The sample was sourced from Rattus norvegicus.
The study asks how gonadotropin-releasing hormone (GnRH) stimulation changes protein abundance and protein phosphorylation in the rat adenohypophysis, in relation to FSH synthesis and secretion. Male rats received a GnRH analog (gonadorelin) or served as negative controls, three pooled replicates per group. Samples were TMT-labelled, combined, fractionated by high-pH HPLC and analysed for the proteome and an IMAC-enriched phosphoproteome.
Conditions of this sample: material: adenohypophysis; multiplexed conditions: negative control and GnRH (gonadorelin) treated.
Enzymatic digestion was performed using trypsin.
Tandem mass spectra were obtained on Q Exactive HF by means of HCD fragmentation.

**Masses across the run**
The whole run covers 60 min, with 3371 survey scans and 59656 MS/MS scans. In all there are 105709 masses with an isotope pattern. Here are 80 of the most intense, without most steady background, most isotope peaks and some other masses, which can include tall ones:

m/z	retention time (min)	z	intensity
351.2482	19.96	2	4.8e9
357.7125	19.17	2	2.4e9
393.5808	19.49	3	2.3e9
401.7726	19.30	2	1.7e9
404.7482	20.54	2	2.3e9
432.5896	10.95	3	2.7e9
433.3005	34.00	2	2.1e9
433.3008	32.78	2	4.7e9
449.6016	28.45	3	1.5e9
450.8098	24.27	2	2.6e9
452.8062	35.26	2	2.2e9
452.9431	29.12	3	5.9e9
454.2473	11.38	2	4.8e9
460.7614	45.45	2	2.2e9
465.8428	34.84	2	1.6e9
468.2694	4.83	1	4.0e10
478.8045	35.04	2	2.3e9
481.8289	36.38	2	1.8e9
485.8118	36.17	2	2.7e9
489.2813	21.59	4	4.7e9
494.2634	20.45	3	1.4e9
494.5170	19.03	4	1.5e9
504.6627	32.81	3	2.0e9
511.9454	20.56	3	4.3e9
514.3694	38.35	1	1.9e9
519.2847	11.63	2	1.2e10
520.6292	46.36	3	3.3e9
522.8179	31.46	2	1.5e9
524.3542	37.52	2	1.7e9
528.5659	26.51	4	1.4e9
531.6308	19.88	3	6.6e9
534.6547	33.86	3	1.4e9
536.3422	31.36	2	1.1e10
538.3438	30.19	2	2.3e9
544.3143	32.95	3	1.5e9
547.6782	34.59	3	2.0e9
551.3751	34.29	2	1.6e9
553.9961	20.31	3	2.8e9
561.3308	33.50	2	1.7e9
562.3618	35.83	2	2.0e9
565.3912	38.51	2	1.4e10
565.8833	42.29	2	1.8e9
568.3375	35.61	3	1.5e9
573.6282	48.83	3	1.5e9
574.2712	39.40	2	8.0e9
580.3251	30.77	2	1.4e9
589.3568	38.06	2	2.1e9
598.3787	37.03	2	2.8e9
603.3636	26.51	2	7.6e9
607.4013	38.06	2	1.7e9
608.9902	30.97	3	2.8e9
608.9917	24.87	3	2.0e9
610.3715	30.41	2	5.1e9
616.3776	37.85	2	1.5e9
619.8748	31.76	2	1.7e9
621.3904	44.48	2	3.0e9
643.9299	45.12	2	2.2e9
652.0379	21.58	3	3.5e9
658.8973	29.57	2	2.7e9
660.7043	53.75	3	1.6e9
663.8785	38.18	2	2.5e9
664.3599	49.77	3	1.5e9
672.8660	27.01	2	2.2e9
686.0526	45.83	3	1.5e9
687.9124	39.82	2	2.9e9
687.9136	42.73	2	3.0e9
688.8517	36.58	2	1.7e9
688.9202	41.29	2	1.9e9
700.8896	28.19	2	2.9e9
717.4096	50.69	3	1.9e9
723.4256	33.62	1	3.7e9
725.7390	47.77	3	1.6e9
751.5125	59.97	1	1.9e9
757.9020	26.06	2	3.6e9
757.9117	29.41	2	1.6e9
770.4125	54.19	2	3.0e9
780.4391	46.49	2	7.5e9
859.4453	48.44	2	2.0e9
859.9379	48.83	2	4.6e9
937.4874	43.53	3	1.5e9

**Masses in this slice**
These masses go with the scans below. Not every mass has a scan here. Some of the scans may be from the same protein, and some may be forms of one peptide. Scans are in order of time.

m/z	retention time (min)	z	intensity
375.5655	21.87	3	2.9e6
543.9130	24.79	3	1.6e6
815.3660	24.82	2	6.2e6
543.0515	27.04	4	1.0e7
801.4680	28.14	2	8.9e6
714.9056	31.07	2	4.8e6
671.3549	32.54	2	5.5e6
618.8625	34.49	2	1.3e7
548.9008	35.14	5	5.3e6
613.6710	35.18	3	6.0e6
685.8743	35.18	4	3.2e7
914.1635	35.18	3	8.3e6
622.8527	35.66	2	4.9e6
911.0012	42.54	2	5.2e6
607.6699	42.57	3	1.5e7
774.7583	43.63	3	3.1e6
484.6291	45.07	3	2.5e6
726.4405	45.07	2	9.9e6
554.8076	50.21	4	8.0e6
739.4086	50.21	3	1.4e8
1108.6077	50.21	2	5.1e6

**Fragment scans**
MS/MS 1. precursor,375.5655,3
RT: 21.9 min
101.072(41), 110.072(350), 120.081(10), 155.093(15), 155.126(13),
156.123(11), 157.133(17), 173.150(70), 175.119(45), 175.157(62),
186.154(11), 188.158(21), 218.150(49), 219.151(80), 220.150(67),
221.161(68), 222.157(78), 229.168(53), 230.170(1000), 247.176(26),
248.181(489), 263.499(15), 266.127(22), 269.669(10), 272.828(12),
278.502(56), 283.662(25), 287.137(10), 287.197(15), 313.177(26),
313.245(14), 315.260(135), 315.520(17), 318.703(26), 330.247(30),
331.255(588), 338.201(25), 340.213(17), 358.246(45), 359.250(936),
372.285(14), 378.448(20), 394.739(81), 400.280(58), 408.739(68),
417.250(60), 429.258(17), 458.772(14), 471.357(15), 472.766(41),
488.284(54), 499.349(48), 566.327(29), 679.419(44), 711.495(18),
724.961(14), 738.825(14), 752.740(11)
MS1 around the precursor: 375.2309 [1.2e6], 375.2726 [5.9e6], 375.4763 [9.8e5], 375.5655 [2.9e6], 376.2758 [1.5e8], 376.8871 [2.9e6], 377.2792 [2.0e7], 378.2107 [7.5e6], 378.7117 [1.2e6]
Top candidate: [TMT6plex]-GLVHALER at M+1
Conf.: low, 60%
Protein: Mitotic arrest deficient 1 like 1 (Mad1l1, A0A8I6A596), if the peptide is right
Ions assigned:
y1	175.119
y3	417.250
y4	488.284
y5 2+	313.177
b1	287.197
b2	400.280
b3	499.349
b4 2+	318.703
y2-NH3	287.137
a2	372.285
a3	471.357
immonium H	110.072
cleaved tag	230.170

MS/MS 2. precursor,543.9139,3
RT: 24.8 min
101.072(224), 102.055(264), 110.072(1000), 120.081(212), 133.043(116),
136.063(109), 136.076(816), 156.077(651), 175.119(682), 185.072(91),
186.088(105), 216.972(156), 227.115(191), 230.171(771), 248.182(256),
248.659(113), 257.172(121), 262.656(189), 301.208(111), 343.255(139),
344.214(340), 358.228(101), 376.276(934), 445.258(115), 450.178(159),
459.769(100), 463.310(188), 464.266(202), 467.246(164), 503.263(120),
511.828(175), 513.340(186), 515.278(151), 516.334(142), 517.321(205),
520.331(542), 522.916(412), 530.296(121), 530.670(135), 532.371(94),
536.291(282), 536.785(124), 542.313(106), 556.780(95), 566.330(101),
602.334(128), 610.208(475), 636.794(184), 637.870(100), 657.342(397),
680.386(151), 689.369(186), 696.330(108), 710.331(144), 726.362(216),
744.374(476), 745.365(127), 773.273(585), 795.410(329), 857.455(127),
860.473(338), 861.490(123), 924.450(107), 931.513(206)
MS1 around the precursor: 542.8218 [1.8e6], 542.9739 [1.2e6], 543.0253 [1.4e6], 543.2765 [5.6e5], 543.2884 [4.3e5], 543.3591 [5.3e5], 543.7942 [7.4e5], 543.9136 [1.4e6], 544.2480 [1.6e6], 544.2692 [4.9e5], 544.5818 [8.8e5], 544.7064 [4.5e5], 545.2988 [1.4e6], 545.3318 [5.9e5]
Top candidate: [TMT6plex]-NPTDSLYC[Carbamidomethyl]C[Carbamidomethyl]DR
Conf.: very high, 99%
Protein: Reversion-inducing-cysteine-rich protein with kazal motifs (Reck, A0A8I5ZRL0)
Ions assigned:
y1	175.119
y3	450.178
y4	610.208
y5	773.273
b1	344.214
b3	542.313
b4	657.342
b5	744.374
b6	857.455
b5-H2O	726.362
immonium C(cam)	133.043
immonium Y	136.076
cleaved tag	230.171

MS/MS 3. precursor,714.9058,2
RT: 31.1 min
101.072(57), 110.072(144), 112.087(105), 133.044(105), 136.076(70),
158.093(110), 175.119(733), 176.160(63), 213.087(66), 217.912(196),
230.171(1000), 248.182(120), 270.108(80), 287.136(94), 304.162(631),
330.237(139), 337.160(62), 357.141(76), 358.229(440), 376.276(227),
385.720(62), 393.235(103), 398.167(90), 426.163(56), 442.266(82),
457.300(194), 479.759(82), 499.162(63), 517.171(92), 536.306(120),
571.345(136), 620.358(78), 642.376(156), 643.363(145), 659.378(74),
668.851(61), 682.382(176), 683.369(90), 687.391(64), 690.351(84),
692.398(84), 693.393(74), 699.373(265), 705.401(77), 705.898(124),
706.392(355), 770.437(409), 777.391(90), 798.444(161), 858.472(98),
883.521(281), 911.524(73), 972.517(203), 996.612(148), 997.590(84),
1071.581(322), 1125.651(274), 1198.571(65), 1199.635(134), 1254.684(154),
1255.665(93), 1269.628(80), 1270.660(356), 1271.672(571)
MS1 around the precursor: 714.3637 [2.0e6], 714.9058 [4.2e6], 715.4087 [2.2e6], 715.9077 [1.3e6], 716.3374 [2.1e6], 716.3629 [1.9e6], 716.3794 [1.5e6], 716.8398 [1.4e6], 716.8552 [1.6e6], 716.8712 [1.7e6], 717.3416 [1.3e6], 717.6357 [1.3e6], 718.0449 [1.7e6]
Top candidate: [TMT6plex]-QVNAQLLEER
Conf.: very high, 99%
Protein: Mitotic arrest deficient 1 like 1 (Mad1l1, A0A8I6A596)
Ions assigned:
y1	175.119
y2	304.162
y5	659.378
y7	858.472
y8	972.517
y9	1071.581
b1	358.229
b2	457.300
b3	571.345
b4	642.376
b5	770.437
b6	883.521
b7	996.612
b8	1125.651
b9	1254.684
y1-NH3	158.093
y2-NH3	287.136
a1	330.237
parent-H2O 2+	705.898
parent-NH3 2+	706.392
immonium Q	101.072
immonium R-NH3	112.087
cleaved tag	230.171

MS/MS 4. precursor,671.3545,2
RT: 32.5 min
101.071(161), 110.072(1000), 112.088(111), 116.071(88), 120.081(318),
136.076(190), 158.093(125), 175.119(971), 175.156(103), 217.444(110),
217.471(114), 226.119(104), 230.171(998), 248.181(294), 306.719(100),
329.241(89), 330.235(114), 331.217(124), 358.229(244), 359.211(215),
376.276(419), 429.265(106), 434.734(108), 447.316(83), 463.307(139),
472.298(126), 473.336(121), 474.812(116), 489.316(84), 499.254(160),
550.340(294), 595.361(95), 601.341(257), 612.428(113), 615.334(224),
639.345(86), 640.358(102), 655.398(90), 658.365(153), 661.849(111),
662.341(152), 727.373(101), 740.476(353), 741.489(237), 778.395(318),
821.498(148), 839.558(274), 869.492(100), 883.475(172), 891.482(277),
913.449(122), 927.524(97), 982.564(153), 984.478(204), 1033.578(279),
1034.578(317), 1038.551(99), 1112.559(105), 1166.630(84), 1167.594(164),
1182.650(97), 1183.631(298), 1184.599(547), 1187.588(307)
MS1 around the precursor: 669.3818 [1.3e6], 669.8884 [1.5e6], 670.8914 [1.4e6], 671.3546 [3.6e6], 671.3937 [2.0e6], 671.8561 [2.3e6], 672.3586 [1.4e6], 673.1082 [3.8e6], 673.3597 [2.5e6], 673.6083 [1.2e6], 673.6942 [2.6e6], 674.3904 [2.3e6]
Top candidate: [TMT6plex]-QAIYDAFER
Conf.: very high, 98%
Protein: Protein ABHD18 (Abhd18, Q4V7A8)
Ions assigned:
y1	175.119
y7	913.449
y8	984.478
b1	358.229
b2	429.265
b6	891.482
b7	1038.551
b8	1167.594
y1-NH3	158.093
a1	330.235
parent-H2O 2+	662.341
immonium Q	101.071
immonium R-NH3	112.088
immonium F	120.081
immonium Y	136.076
cleaved tag	230.171
Further peaks fit a co-eluting peptide: [TMT6plex]-ELEGPQIAVR (2+, m/z 670.89): b2 472.298, b3 601.341, b4 658.365, y8 869.492, b6 883.475

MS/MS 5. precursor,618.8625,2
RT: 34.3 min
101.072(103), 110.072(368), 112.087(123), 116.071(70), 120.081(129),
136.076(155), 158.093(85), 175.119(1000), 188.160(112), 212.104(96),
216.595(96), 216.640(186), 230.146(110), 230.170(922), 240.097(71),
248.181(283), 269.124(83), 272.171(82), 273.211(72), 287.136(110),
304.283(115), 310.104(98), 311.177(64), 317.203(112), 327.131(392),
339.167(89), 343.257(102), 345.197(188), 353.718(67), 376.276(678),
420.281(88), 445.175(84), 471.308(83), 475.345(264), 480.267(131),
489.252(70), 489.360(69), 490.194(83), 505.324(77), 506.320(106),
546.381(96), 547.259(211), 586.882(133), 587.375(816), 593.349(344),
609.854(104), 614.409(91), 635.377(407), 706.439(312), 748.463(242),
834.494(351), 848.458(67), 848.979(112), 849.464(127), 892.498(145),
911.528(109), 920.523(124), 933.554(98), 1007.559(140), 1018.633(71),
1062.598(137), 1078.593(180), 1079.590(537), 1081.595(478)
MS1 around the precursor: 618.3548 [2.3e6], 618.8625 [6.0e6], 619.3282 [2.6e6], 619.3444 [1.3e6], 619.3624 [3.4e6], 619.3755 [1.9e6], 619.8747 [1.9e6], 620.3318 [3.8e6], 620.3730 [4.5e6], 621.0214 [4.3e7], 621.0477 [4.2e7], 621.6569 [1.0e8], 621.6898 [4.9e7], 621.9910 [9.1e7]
Top candidate: [TMT6plex]-SYLIQVER
Conf.: very high, 99%
Protein: Mitotic arrest deficient 1 like 1 (Mad1l1, A0A8I6A596)
Ions assigned:
y1	175.119
y7	920.523
b1	317.203
b2	480.267
b3	593.349
b4	706.439
b5	834.494
b6	933.554
b7	1062.598
y1-NH3	158.093
y2-NH3	287.136
parent-H2O 2+	609.854
immonium Q	101.072
immonium R-NH3	112.087
immonium Y	136.076
cleaved tag	230.170

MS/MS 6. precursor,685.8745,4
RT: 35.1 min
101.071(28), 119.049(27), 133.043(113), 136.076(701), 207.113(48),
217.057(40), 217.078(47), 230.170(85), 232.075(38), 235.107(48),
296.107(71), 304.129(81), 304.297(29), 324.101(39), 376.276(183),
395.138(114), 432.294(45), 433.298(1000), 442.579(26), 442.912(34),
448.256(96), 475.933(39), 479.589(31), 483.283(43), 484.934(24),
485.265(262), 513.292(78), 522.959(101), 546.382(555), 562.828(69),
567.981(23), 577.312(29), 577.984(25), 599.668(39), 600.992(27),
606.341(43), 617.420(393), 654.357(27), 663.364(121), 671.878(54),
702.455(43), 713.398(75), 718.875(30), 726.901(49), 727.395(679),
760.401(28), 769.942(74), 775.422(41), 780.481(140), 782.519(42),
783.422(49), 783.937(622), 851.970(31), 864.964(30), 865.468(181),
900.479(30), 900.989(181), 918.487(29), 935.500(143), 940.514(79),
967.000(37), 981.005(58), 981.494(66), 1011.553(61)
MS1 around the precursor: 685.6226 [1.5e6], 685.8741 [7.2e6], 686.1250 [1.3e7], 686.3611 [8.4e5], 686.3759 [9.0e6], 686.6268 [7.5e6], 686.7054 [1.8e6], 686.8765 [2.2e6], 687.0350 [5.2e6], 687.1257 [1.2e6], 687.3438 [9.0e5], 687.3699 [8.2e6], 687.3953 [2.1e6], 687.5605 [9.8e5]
Top candidate: [TMT6plex]-K[TMT6plex]DHADVSNQLYAC[Carbamidomethyl]YAIGK[TMT6plex]
Conf.: very high, 99%
Protein: V-type proton ATPase subunit B, brain isoform (Atp6v1b2, P62815)
Ions assigned:
y1	376.276
y2	433.298
y3	546.382
y4	617.420
y5	780.481
y6	940.514
y7	1011.553
b2	702.455
b5 2+	513.292
b6 2+	562.828
b7 2+	606.341
b8 2+	663.364
b8 3+	442.579
b9 2+	727.395
b9 3+	485.265
b10 2+	783.937
b10 3+	522.959
b11 2+	865.468
b11 3+	577.312
b12 2+	900.989
b12 3+	600.992
b13 2+	981.005
b8-H2O 2+	654.357
b9-NH3 2+	718.875
b10-NH3 2+	775.422
internal YA-CO	207.113
internal AC[Carbamidomethyl]	232.075
internal YA	235.107
internal C[Carbamidomethyl]Y-CO	296.107
internal C[Carbamidomethyl]Y	324.101
internal YAC[Carbamidomethyl]	395.138
immonium Q	101.071
immonium C(cam)	133.043
immonium Y	136.076
cleaved tag	230.170
b8 3+ iso1	442.912

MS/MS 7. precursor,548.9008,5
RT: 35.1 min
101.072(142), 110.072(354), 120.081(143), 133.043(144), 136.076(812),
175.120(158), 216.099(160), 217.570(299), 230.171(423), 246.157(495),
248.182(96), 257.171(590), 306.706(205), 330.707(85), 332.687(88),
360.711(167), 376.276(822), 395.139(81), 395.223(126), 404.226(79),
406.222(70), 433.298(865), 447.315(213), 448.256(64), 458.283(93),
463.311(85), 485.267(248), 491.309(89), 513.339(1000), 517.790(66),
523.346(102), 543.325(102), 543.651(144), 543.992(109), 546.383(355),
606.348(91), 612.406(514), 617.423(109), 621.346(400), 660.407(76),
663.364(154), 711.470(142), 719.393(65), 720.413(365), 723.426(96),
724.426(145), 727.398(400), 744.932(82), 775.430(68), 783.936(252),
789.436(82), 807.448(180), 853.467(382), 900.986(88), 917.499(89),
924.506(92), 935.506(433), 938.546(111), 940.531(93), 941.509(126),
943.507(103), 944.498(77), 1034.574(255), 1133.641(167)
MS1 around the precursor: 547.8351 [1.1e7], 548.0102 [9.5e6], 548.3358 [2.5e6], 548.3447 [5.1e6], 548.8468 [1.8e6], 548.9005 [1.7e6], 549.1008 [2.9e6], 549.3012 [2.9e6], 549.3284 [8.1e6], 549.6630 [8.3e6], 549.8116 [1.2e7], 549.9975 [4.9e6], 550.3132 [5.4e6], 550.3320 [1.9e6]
Same neutral mass as scan 6, in a different charge state and at about the same time. Recurring here: scan 6's b9 2+, b9 3+, b10 2+, b12 2+, y1, y2, y3 and y4.
Top candidate: [TMT6plex]-K[TMT6plex]DHADVSNQLYAC[Carbamidomethyl]YAIGK[TMT6plex]
Conf.: very high, 98%
Protein: V-type proton ATPase subunit B, brain isoform (Atp6v1b2, P62815)
Ions assigned:
y1	376.276
y2	433.298
y3	546.383
y4	617.423
b7 2+	606.348
b8 2+	663.364
b9 2+	727.398
b9 3+	485.267
b10 2+	783.936
b12 2+	900.986
b10-NH3 2+	775.430
internal YAC[Carbamidomethyl]	395.139
immonium Q	101.072
immonium H	110.072
immonium C(cam)	133.043
immonium Y	136.076
cleaved tag	230.171
Further peaks fit a co-eluting peptide: [TMT6plex]-DLYVSQVVHK[TMT6plex] (3+, m/z 549.33): b2 458.283, y2 513.339, y3 612.406, b3 621.346, y4 711.470, b4 720.413, b5 807.448, b6 935.506, b7 1034.574, b8 1133.641

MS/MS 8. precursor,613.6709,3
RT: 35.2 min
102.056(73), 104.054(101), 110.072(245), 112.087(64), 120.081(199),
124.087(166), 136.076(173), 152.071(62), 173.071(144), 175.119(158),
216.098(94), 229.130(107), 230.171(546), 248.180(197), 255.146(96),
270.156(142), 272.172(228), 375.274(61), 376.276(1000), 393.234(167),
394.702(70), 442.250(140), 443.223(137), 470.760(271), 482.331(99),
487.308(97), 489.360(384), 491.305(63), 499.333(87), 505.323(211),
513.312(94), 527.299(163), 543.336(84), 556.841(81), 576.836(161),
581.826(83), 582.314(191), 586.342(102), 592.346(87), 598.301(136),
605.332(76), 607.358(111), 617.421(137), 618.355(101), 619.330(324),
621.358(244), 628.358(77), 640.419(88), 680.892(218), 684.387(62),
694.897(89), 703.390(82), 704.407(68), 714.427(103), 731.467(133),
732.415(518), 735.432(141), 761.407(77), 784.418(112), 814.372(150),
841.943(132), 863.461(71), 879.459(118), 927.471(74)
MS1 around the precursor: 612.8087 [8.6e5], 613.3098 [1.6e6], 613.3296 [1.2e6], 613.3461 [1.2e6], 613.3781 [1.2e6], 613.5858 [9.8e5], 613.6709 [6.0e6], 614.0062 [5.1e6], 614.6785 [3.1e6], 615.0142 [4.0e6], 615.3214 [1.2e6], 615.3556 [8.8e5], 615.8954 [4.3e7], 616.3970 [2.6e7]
Top candidate: not identified

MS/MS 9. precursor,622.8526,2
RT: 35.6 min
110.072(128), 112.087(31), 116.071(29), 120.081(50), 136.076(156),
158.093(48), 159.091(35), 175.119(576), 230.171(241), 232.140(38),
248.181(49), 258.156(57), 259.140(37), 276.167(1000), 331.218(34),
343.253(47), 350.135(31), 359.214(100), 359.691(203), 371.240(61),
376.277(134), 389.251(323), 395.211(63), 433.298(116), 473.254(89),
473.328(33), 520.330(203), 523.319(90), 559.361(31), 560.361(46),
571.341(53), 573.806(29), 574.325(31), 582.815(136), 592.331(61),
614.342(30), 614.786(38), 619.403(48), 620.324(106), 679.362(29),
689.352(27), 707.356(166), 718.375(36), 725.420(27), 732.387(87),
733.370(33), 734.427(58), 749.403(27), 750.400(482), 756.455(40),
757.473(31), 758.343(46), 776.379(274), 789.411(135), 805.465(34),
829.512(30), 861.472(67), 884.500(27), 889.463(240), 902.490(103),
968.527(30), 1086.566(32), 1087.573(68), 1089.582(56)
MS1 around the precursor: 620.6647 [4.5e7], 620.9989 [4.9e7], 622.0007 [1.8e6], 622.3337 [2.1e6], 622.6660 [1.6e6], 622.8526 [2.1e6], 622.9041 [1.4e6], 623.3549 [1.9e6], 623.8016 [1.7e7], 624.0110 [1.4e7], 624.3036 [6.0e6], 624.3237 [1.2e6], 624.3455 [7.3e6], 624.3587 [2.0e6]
Top candidate: [TMT6plex]-LANVEQWR
Conf.: high, 90%
Protein: Protein HIRA (Hira, A0ABK0LY86)
Ions assigned:
y1	175.119
b1	343.253
b5	756.455
b6	884.500
y1-NH3	158.093
parent-NH3 2+	614.342
immonium R-NH3	112.087
immonium W	159.091
cleaved tag	230.171

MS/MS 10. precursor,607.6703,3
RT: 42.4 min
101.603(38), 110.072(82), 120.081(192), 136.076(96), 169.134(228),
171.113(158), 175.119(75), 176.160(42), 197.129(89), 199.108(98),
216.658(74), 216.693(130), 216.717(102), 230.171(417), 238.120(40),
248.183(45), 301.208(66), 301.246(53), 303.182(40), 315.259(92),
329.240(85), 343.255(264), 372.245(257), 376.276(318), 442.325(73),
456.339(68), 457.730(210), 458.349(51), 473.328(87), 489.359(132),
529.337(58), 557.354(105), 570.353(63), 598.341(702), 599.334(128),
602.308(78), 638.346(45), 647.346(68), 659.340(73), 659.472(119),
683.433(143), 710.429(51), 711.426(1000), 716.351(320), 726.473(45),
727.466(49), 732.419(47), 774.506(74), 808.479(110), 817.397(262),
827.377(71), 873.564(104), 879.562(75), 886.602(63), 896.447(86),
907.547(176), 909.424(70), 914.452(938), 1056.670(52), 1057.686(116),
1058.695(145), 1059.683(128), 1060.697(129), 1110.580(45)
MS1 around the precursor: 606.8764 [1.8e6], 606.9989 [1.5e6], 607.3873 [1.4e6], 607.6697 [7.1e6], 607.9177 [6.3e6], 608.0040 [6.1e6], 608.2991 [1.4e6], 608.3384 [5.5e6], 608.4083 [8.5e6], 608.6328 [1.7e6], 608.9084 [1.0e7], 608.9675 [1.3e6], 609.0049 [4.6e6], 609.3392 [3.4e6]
Top candidate: [TMT6plex]-AAPELPVPTGGPMAGAR
Conf.: very high, 99%
Protein: V-type proton ATPase subunit B, brain isoform (Atp6v1b2, P62815)
Ions assigned:
y1	175.119
y3	303.182
y6	602.308
y8	716.351
y9	817.397
y10	914.452
y10 2+	457.730
y12	1110.580
b1	301.208
b2	372.245
b4	598.341
b5	711.426
b6	808.479
b7	907.547
y10-H2O	896.447
a5	683.433
internal PV-CO	169.134
internal PT-CO	171.113
internal PV	197.129
internal PT	199.108
cleaved tag	230.171

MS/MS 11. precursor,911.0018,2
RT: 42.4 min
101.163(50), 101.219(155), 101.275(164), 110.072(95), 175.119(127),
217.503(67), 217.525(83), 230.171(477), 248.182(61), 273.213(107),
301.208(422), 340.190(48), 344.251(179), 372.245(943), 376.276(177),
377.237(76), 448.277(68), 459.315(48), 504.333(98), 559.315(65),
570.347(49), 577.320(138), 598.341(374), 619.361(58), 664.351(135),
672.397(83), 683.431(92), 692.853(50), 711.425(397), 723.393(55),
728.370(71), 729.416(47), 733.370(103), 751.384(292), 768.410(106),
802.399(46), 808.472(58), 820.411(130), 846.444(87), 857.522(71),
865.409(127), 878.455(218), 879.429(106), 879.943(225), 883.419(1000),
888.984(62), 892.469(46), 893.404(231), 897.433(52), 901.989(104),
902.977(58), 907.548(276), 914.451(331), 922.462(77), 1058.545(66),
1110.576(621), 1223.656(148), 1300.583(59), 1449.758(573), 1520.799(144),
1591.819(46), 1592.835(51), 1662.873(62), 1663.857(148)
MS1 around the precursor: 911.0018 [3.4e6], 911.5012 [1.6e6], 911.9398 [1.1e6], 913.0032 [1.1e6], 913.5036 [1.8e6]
Same neutral mass as scan 10, in a different charge state and at about the same time. The peaks in common include that scan's b2, b4, b5, b6, b7, y1, y10 and y12.
Top candidate: [TMT6plex]-AAPELPVPTGGPMAGAR
Conf.: high, 90%
Protein: V-type proton ATPase subunit B, brain isoform (Atp6v1b2, P62815)
Ions assigned:
y1	175.119
y10	914.451
y12	1110.576
y13	1223.656
y15	1449.758
y16	1520.799
b1	301.208
b2	372.245
b4	598.341
b5	711.425
b6	808.472
b7	907.548
y10-NH3	897.433
a1	273.213
a2	344.251
a4	570.347
a5	683.431
parent-H2O 2+	901.989
internal PEL	340.190
cleaved tag	230.171

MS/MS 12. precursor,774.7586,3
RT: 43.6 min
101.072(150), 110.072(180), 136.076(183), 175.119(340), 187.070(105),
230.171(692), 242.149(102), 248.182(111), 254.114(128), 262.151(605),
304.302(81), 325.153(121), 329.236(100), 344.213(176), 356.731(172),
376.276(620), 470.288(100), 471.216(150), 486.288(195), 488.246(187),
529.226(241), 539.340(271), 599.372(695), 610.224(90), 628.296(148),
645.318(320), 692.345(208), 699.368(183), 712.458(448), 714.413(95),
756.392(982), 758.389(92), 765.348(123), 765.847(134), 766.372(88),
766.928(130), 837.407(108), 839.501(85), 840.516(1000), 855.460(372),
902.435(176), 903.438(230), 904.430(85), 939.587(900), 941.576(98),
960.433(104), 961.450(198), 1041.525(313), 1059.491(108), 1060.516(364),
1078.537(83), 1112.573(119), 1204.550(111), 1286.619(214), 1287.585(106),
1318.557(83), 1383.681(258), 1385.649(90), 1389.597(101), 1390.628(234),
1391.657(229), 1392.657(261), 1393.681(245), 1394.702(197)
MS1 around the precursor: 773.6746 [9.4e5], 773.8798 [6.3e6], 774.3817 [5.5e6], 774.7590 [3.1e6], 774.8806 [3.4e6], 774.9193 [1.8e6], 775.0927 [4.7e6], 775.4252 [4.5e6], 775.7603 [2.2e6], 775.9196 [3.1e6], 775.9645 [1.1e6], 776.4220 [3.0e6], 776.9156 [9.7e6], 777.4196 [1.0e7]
Top candidate: [TMT6plex]-QGALIQVPSSAGEVGC[Carbamidomethyl]YK[TMT6plex]
Conf.: very high, 99%
Protein: Reversion-inducing-cysteine-rich protein with kazal motifs (Reck, A0A8I5ZRL0)
Ions assigned:
y1	376.276
y2	539.340
y3	699.368
y4	756.392
y5	855.460
y7	1041.525
y10	1286.619
y11	1383.681
y11 2+	692.345
b3	486.288
b4	599.372
b5	712.458
b6	840.516
b7	939.587
internal GE	187.070
internal IQ	242.149
internal PSSAGE	529.226
immonium Q	101.072
immonium Y	136.076
cleaved tag	230.171

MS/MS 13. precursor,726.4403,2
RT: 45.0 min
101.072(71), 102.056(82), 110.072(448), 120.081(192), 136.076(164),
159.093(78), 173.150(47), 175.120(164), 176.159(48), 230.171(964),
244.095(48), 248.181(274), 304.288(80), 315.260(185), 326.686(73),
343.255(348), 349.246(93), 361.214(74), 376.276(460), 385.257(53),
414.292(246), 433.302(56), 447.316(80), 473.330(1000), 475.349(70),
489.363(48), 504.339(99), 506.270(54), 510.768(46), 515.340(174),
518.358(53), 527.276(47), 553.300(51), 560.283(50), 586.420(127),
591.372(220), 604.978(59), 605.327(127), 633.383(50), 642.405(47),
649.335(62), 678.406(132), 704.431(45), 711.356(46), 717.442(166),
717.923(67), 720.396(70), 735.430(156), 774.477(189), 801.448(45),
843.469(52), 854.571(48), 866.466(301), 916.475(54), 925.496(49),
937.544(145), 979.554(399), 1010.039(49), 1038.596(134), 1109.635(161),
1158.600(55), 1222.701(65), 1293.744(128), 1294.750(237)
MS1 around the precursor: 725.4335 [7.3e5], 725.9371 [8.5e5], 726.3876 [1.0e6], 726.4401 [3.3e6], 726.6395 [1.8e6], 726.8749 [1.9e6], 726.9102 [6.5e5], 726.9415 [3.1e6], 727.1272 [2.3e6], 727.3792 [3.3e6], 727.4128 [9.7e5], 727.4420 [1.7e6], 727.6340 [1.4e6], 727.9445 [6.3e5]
Top candidate: [TMT6plex]-LATYGMLPK[TMT6plex]
Conf.: very high, 99%
Protein: Large ribosomal subunit protein uL13m (Mrpl13, F7FDQ1)
Ions assigned:
y1	376.276
y2	473.330
y3	586.420
y5	774.477
y6	937.544
y7	1038.596
y8	1109.635
b1	343.255
b2	414.292
b3	515.340
b4	678.406
b5	735.430
b6	866.466
b7	979.554
a1	315.260
parent-NH3 2+	717.923
immonium Y	136.076
cleaved tag	230.171

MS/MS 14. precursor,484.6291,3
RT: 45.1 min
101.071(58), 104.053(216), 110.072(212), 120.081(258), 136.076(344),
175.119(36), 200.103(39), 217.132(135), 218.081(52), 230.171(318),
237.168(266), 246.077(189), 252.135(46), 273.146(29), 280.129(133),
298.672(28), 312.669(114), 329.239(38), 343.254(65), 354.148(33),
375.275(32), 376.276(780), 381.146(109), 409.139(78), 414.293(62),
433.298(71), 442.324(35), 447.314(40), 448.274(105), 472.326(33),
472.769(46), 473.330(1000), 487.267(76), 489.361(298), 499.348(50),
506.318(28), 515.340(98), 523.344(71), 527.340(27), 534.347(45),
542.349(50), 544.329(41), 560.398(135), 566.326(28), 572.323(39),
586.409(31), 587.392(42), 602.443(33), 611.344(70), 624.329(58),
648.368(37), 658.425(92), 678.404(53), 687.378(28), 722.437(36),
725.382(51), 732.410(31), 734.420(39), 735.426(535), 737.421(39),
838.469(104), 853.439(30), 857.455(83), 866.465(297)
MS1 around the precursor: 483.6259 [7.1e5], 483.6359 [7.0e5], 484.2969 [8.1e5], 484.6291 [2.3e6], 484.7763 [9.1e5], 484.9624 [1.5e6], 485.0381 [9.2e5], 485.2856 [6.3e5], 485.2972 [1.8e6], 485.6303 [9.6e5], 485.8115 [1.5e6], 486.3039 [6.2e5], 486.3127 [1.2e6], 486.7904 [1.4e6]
The same neutral mass as scan 13, at another charge and at about the same time. Recurring here: that scan's b2, b3, b4, b5, b6, y1, y2 and y3.
Top candidate: [TMT6plex]-LATYGMLPK[TMT6plex]
Conf.: very high, 99%
Protein: Large ribosomal subunit protein uL13m (Mrpl13, F7FDQ1)
Ions assigned:
y1	376.276
y2	473.330
y2 2+	237.168
y3	586.409
b1	343.254
b2	414.293
b3	515.340
b4	678.404
b5	735.426
b6	866.465
a6	838.469
immonium M	104.053
immonium Y	136.076
cleaved tag	230.171

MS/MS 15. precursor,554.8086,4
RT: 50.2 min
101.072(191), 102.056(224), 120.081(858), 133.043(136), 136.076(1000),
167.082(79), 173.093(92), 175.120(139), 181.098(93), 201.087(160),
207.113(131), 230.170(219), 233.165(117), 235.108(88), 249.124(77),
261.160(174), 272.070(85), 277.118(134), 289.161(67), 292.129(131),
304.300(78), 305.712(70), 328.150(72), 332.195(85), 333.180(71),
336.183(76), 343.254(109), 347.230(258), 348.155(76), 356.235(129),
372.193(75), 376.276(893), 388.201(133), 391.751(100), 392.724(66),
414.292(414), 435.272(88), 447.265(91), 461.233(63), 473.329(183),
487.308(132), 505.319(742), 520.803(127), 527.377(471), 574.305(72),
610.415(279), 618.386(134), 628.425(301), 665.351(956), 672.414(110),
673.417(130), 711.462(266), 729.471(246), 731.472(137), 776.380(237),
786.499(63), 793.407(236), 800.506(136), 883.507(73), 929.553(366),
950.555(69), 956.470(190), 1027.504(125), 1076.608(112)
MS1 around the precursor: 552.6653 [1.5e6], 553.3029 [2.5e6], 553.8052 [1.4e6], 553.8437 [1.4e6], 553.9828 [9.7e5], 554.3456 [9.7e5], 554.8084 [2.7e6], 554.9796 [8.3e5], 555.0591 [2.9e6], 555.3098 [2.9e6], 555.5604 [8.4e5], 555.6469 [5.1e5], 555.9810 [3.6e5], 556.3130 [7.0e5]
Top candidate: [TMT6plex]-LALTTAEFLAYQC[Carbamidomethyl]EK[TMT6plex]
Conf.: very high, 99%
Protein: V-type proton ATPase subunit B, brain isoform (Atp6v1b2, P62815)
Ions assigned:
y1	376.276
y2	505.319
y3	665.351
y3 2+	333.180
y4	793.407
y5	956.470
y6	1027.504
b1	343.254
b2	414.292
b3	527.377
b4	628.425
b5	729.471
b6	800.506
b7	929.553
b8	1076.608
y2-H2O	487.308
y4-NH3	776.380
y4-H2O 2+	388.201
b4-H2O	610.415
b5-H2O	711.462
internal TA	173.093
internal AE	201.087
internal AY-CO	207.113
internal FL-CO	233.165
internal AY	235.108
internal EF-CO	249.124
internal FL	261.160
internal EF	277.118
internal YQ	292.129
internal FLA	332.195
internal AEF	348.155
immonium Q	101.072
immonium E	102.056
immonium F	120.081
immonium C(cam)	133.043
immonium Y	136.076
cleaved tag	230.170

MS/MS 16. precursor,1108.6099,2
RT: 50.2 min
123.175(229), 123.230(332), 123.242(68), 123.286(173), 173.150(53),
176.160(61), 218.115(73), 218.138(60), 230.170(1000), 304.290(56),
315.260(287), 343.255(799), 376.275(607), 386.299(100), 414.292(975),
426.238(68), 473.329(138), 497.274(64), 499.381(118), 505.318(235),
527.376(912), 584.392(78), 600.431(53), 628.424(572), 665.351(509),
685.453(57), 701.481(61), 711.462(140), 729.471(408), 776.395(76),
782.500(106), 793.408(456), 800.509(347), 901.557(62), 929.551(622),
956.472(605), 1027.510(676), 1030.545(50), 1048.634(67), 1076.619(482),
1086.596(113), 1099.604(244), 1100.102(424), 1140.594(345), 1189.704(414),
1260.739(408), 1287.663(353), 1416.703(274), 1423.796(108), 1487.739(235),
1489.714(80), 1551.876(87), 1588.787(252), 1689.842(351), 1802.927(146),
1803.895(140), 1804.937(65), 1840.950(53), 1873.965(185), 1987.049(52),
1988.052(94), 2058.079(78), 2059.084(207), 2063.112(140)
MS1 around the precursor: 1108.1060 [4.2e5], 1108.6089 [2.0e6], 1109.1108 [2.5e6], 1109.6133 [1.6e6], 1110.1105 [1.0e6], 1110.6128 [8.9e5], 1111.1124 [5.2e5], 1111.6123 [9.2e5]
The same neutral mass as scan 15, in a different charge state and at about the same time. The peaks in common include that scan's b7, b8, y1, y2, y3, y4, y5 and y6.
Top candidate: [TMT6plex]-LALTTAEFLAYQC[Carbamidomethyl]EK[TMT6plex]
Conf.: very high, 99%
Protein: V-type proton ATPase subunit B, brain isoform (Atp6v1b2, P62815)
Ions assigned:
y1	376.275
y2	505.318
y3	665.351
y4	793.408
y5	956.472
y6	1027.510
y7	1140.594
y8	1287.663
y9	1416.703
y10	1487.739
y11	1588.787
y12	1689.842
y13	1802.927
y14	1873.965
b1	343.255
b2	414.292
b3	527.376
b4	628.424
b5	729.471
b6	800.509
b7	929.551
b8	1076.619
b9	1189.704
b10	1260.739
b11	1423.796
b12	1551.876
b14	1840.950
b5-H2O	711.462
b6-H2O	782.500
a1	315.260
a2	386.299
a3	499.381
a4	600.431
a5	701.481
a7	901.557
parent-H2O 2+	1099.604
parent-NH3 2+	1100.102
cleaved tag	230.170

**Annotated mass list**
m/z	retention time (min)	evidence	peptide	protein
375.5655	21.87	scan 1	[TMT6plex]-GLVHALER at M+1 (uncertain)	Mad1l1, if the peptide is right
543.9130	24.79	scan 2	[TMT6plex]-NPTDSLYC[Carbamidomethyl]C[Carbamidomethyl]DR	Reck
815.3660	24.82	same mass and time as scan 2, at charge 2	[TMT6plex]-NPTDSLYC[Carbamidomethyl]C[Carbamidomethyl]DR	Reck
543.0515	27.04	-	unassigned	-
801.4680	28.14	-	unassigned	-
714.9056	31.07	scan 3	[TMT6plex]-QVNAQLLEER	Mad1l1
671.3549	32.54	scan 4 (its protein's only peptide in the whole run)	[TMT6plex]-QAIYDAFER	Abhd18 (rests on one peptide)
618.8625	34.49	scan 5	[TMT6plex]-SYLIQVER	Mad1l1
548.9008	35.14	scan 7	[TMT6plex]-K[TMT6plex]DHADVSNQLYAC[Carbamidomethyl]YAIGK[TMT6plex]	Atp6v1b2
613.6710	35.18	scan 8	unassigned	-
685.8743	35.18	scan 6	[TMT6plex]-K[TMT6plex]DHADVSNQLYAC[Carbamidomethyl]YAIGK[TMT6plex]	Atp6v1b2
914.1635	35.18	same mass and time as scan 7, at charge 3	[TMT6plex]-K[TMT6plex]DHADVSNQLYAC[Carbamidomethyl]YAIGK[TMT6plex]	Atp6v1b2
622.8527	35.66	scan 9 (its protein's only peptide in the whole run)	[TMT6plex]-LANVEQWR	Hira (rests on one peptide)
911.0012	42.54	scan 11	[TMT6plex]-AAPELPVPTGGPMAGAR	Atp6v1b2
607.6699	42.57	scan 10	[TMT6plex]-AAPELPVPTGGPMAGAR	Atp6v1b2
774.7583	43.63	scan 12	[TMT6plex]-QGALIQVPSSAGEVGC[Carbamidomethyl]YK[TMT6plex]	Reck
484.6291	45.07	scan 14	[TMT6plex]-LATYGMLPK[TMT6plex]	Mrpl13
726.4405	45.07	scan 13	[TMT6plex]-LATYGMLPK[TMT6plex]	Mrpl13
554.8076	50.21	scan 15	[TMT6plex]-LALTTAEFLAYQC[Carbamidomethyl]EK[TMT6plex]	Atp6v1b2
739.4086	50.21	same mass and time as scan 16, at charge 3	[TMT6plex]-LALTTAEFLAYQC[Carbamidomethyl]EK[TMT6plex]	Atp6v1b2
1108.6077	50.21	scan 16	[TMT6plex]-LALTTAEFLAYQC[Carbamidomethyl]EK[TMT6plex]	Atp6v1b2

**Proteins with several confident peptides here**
- Scans 2 and 12: 2 peptides of Reversion-inducing-cysteine-rich protein with kazal motifs (Reck, A0A8I5ZRL0). These scans cover residues 236-246 and 566-583 of its 999 residues.
- Scans 3 and 5: 2 peptides of Mitotic arrest deficient 1 like 1 (Mad1l1, A0A8I6A596). These scans cover residues 111-118 and 424-433 of its 766 residues. Scan 1 may belong here too.
- Scans 6, 7, 10, 11, 15 and 16: 3 peptides of V-type proton ATPase subunit B, brain isoform (Atp6v1b2, P62815). These scans cover residues 13-29, 277-291 and 413-430 of its 511 residues.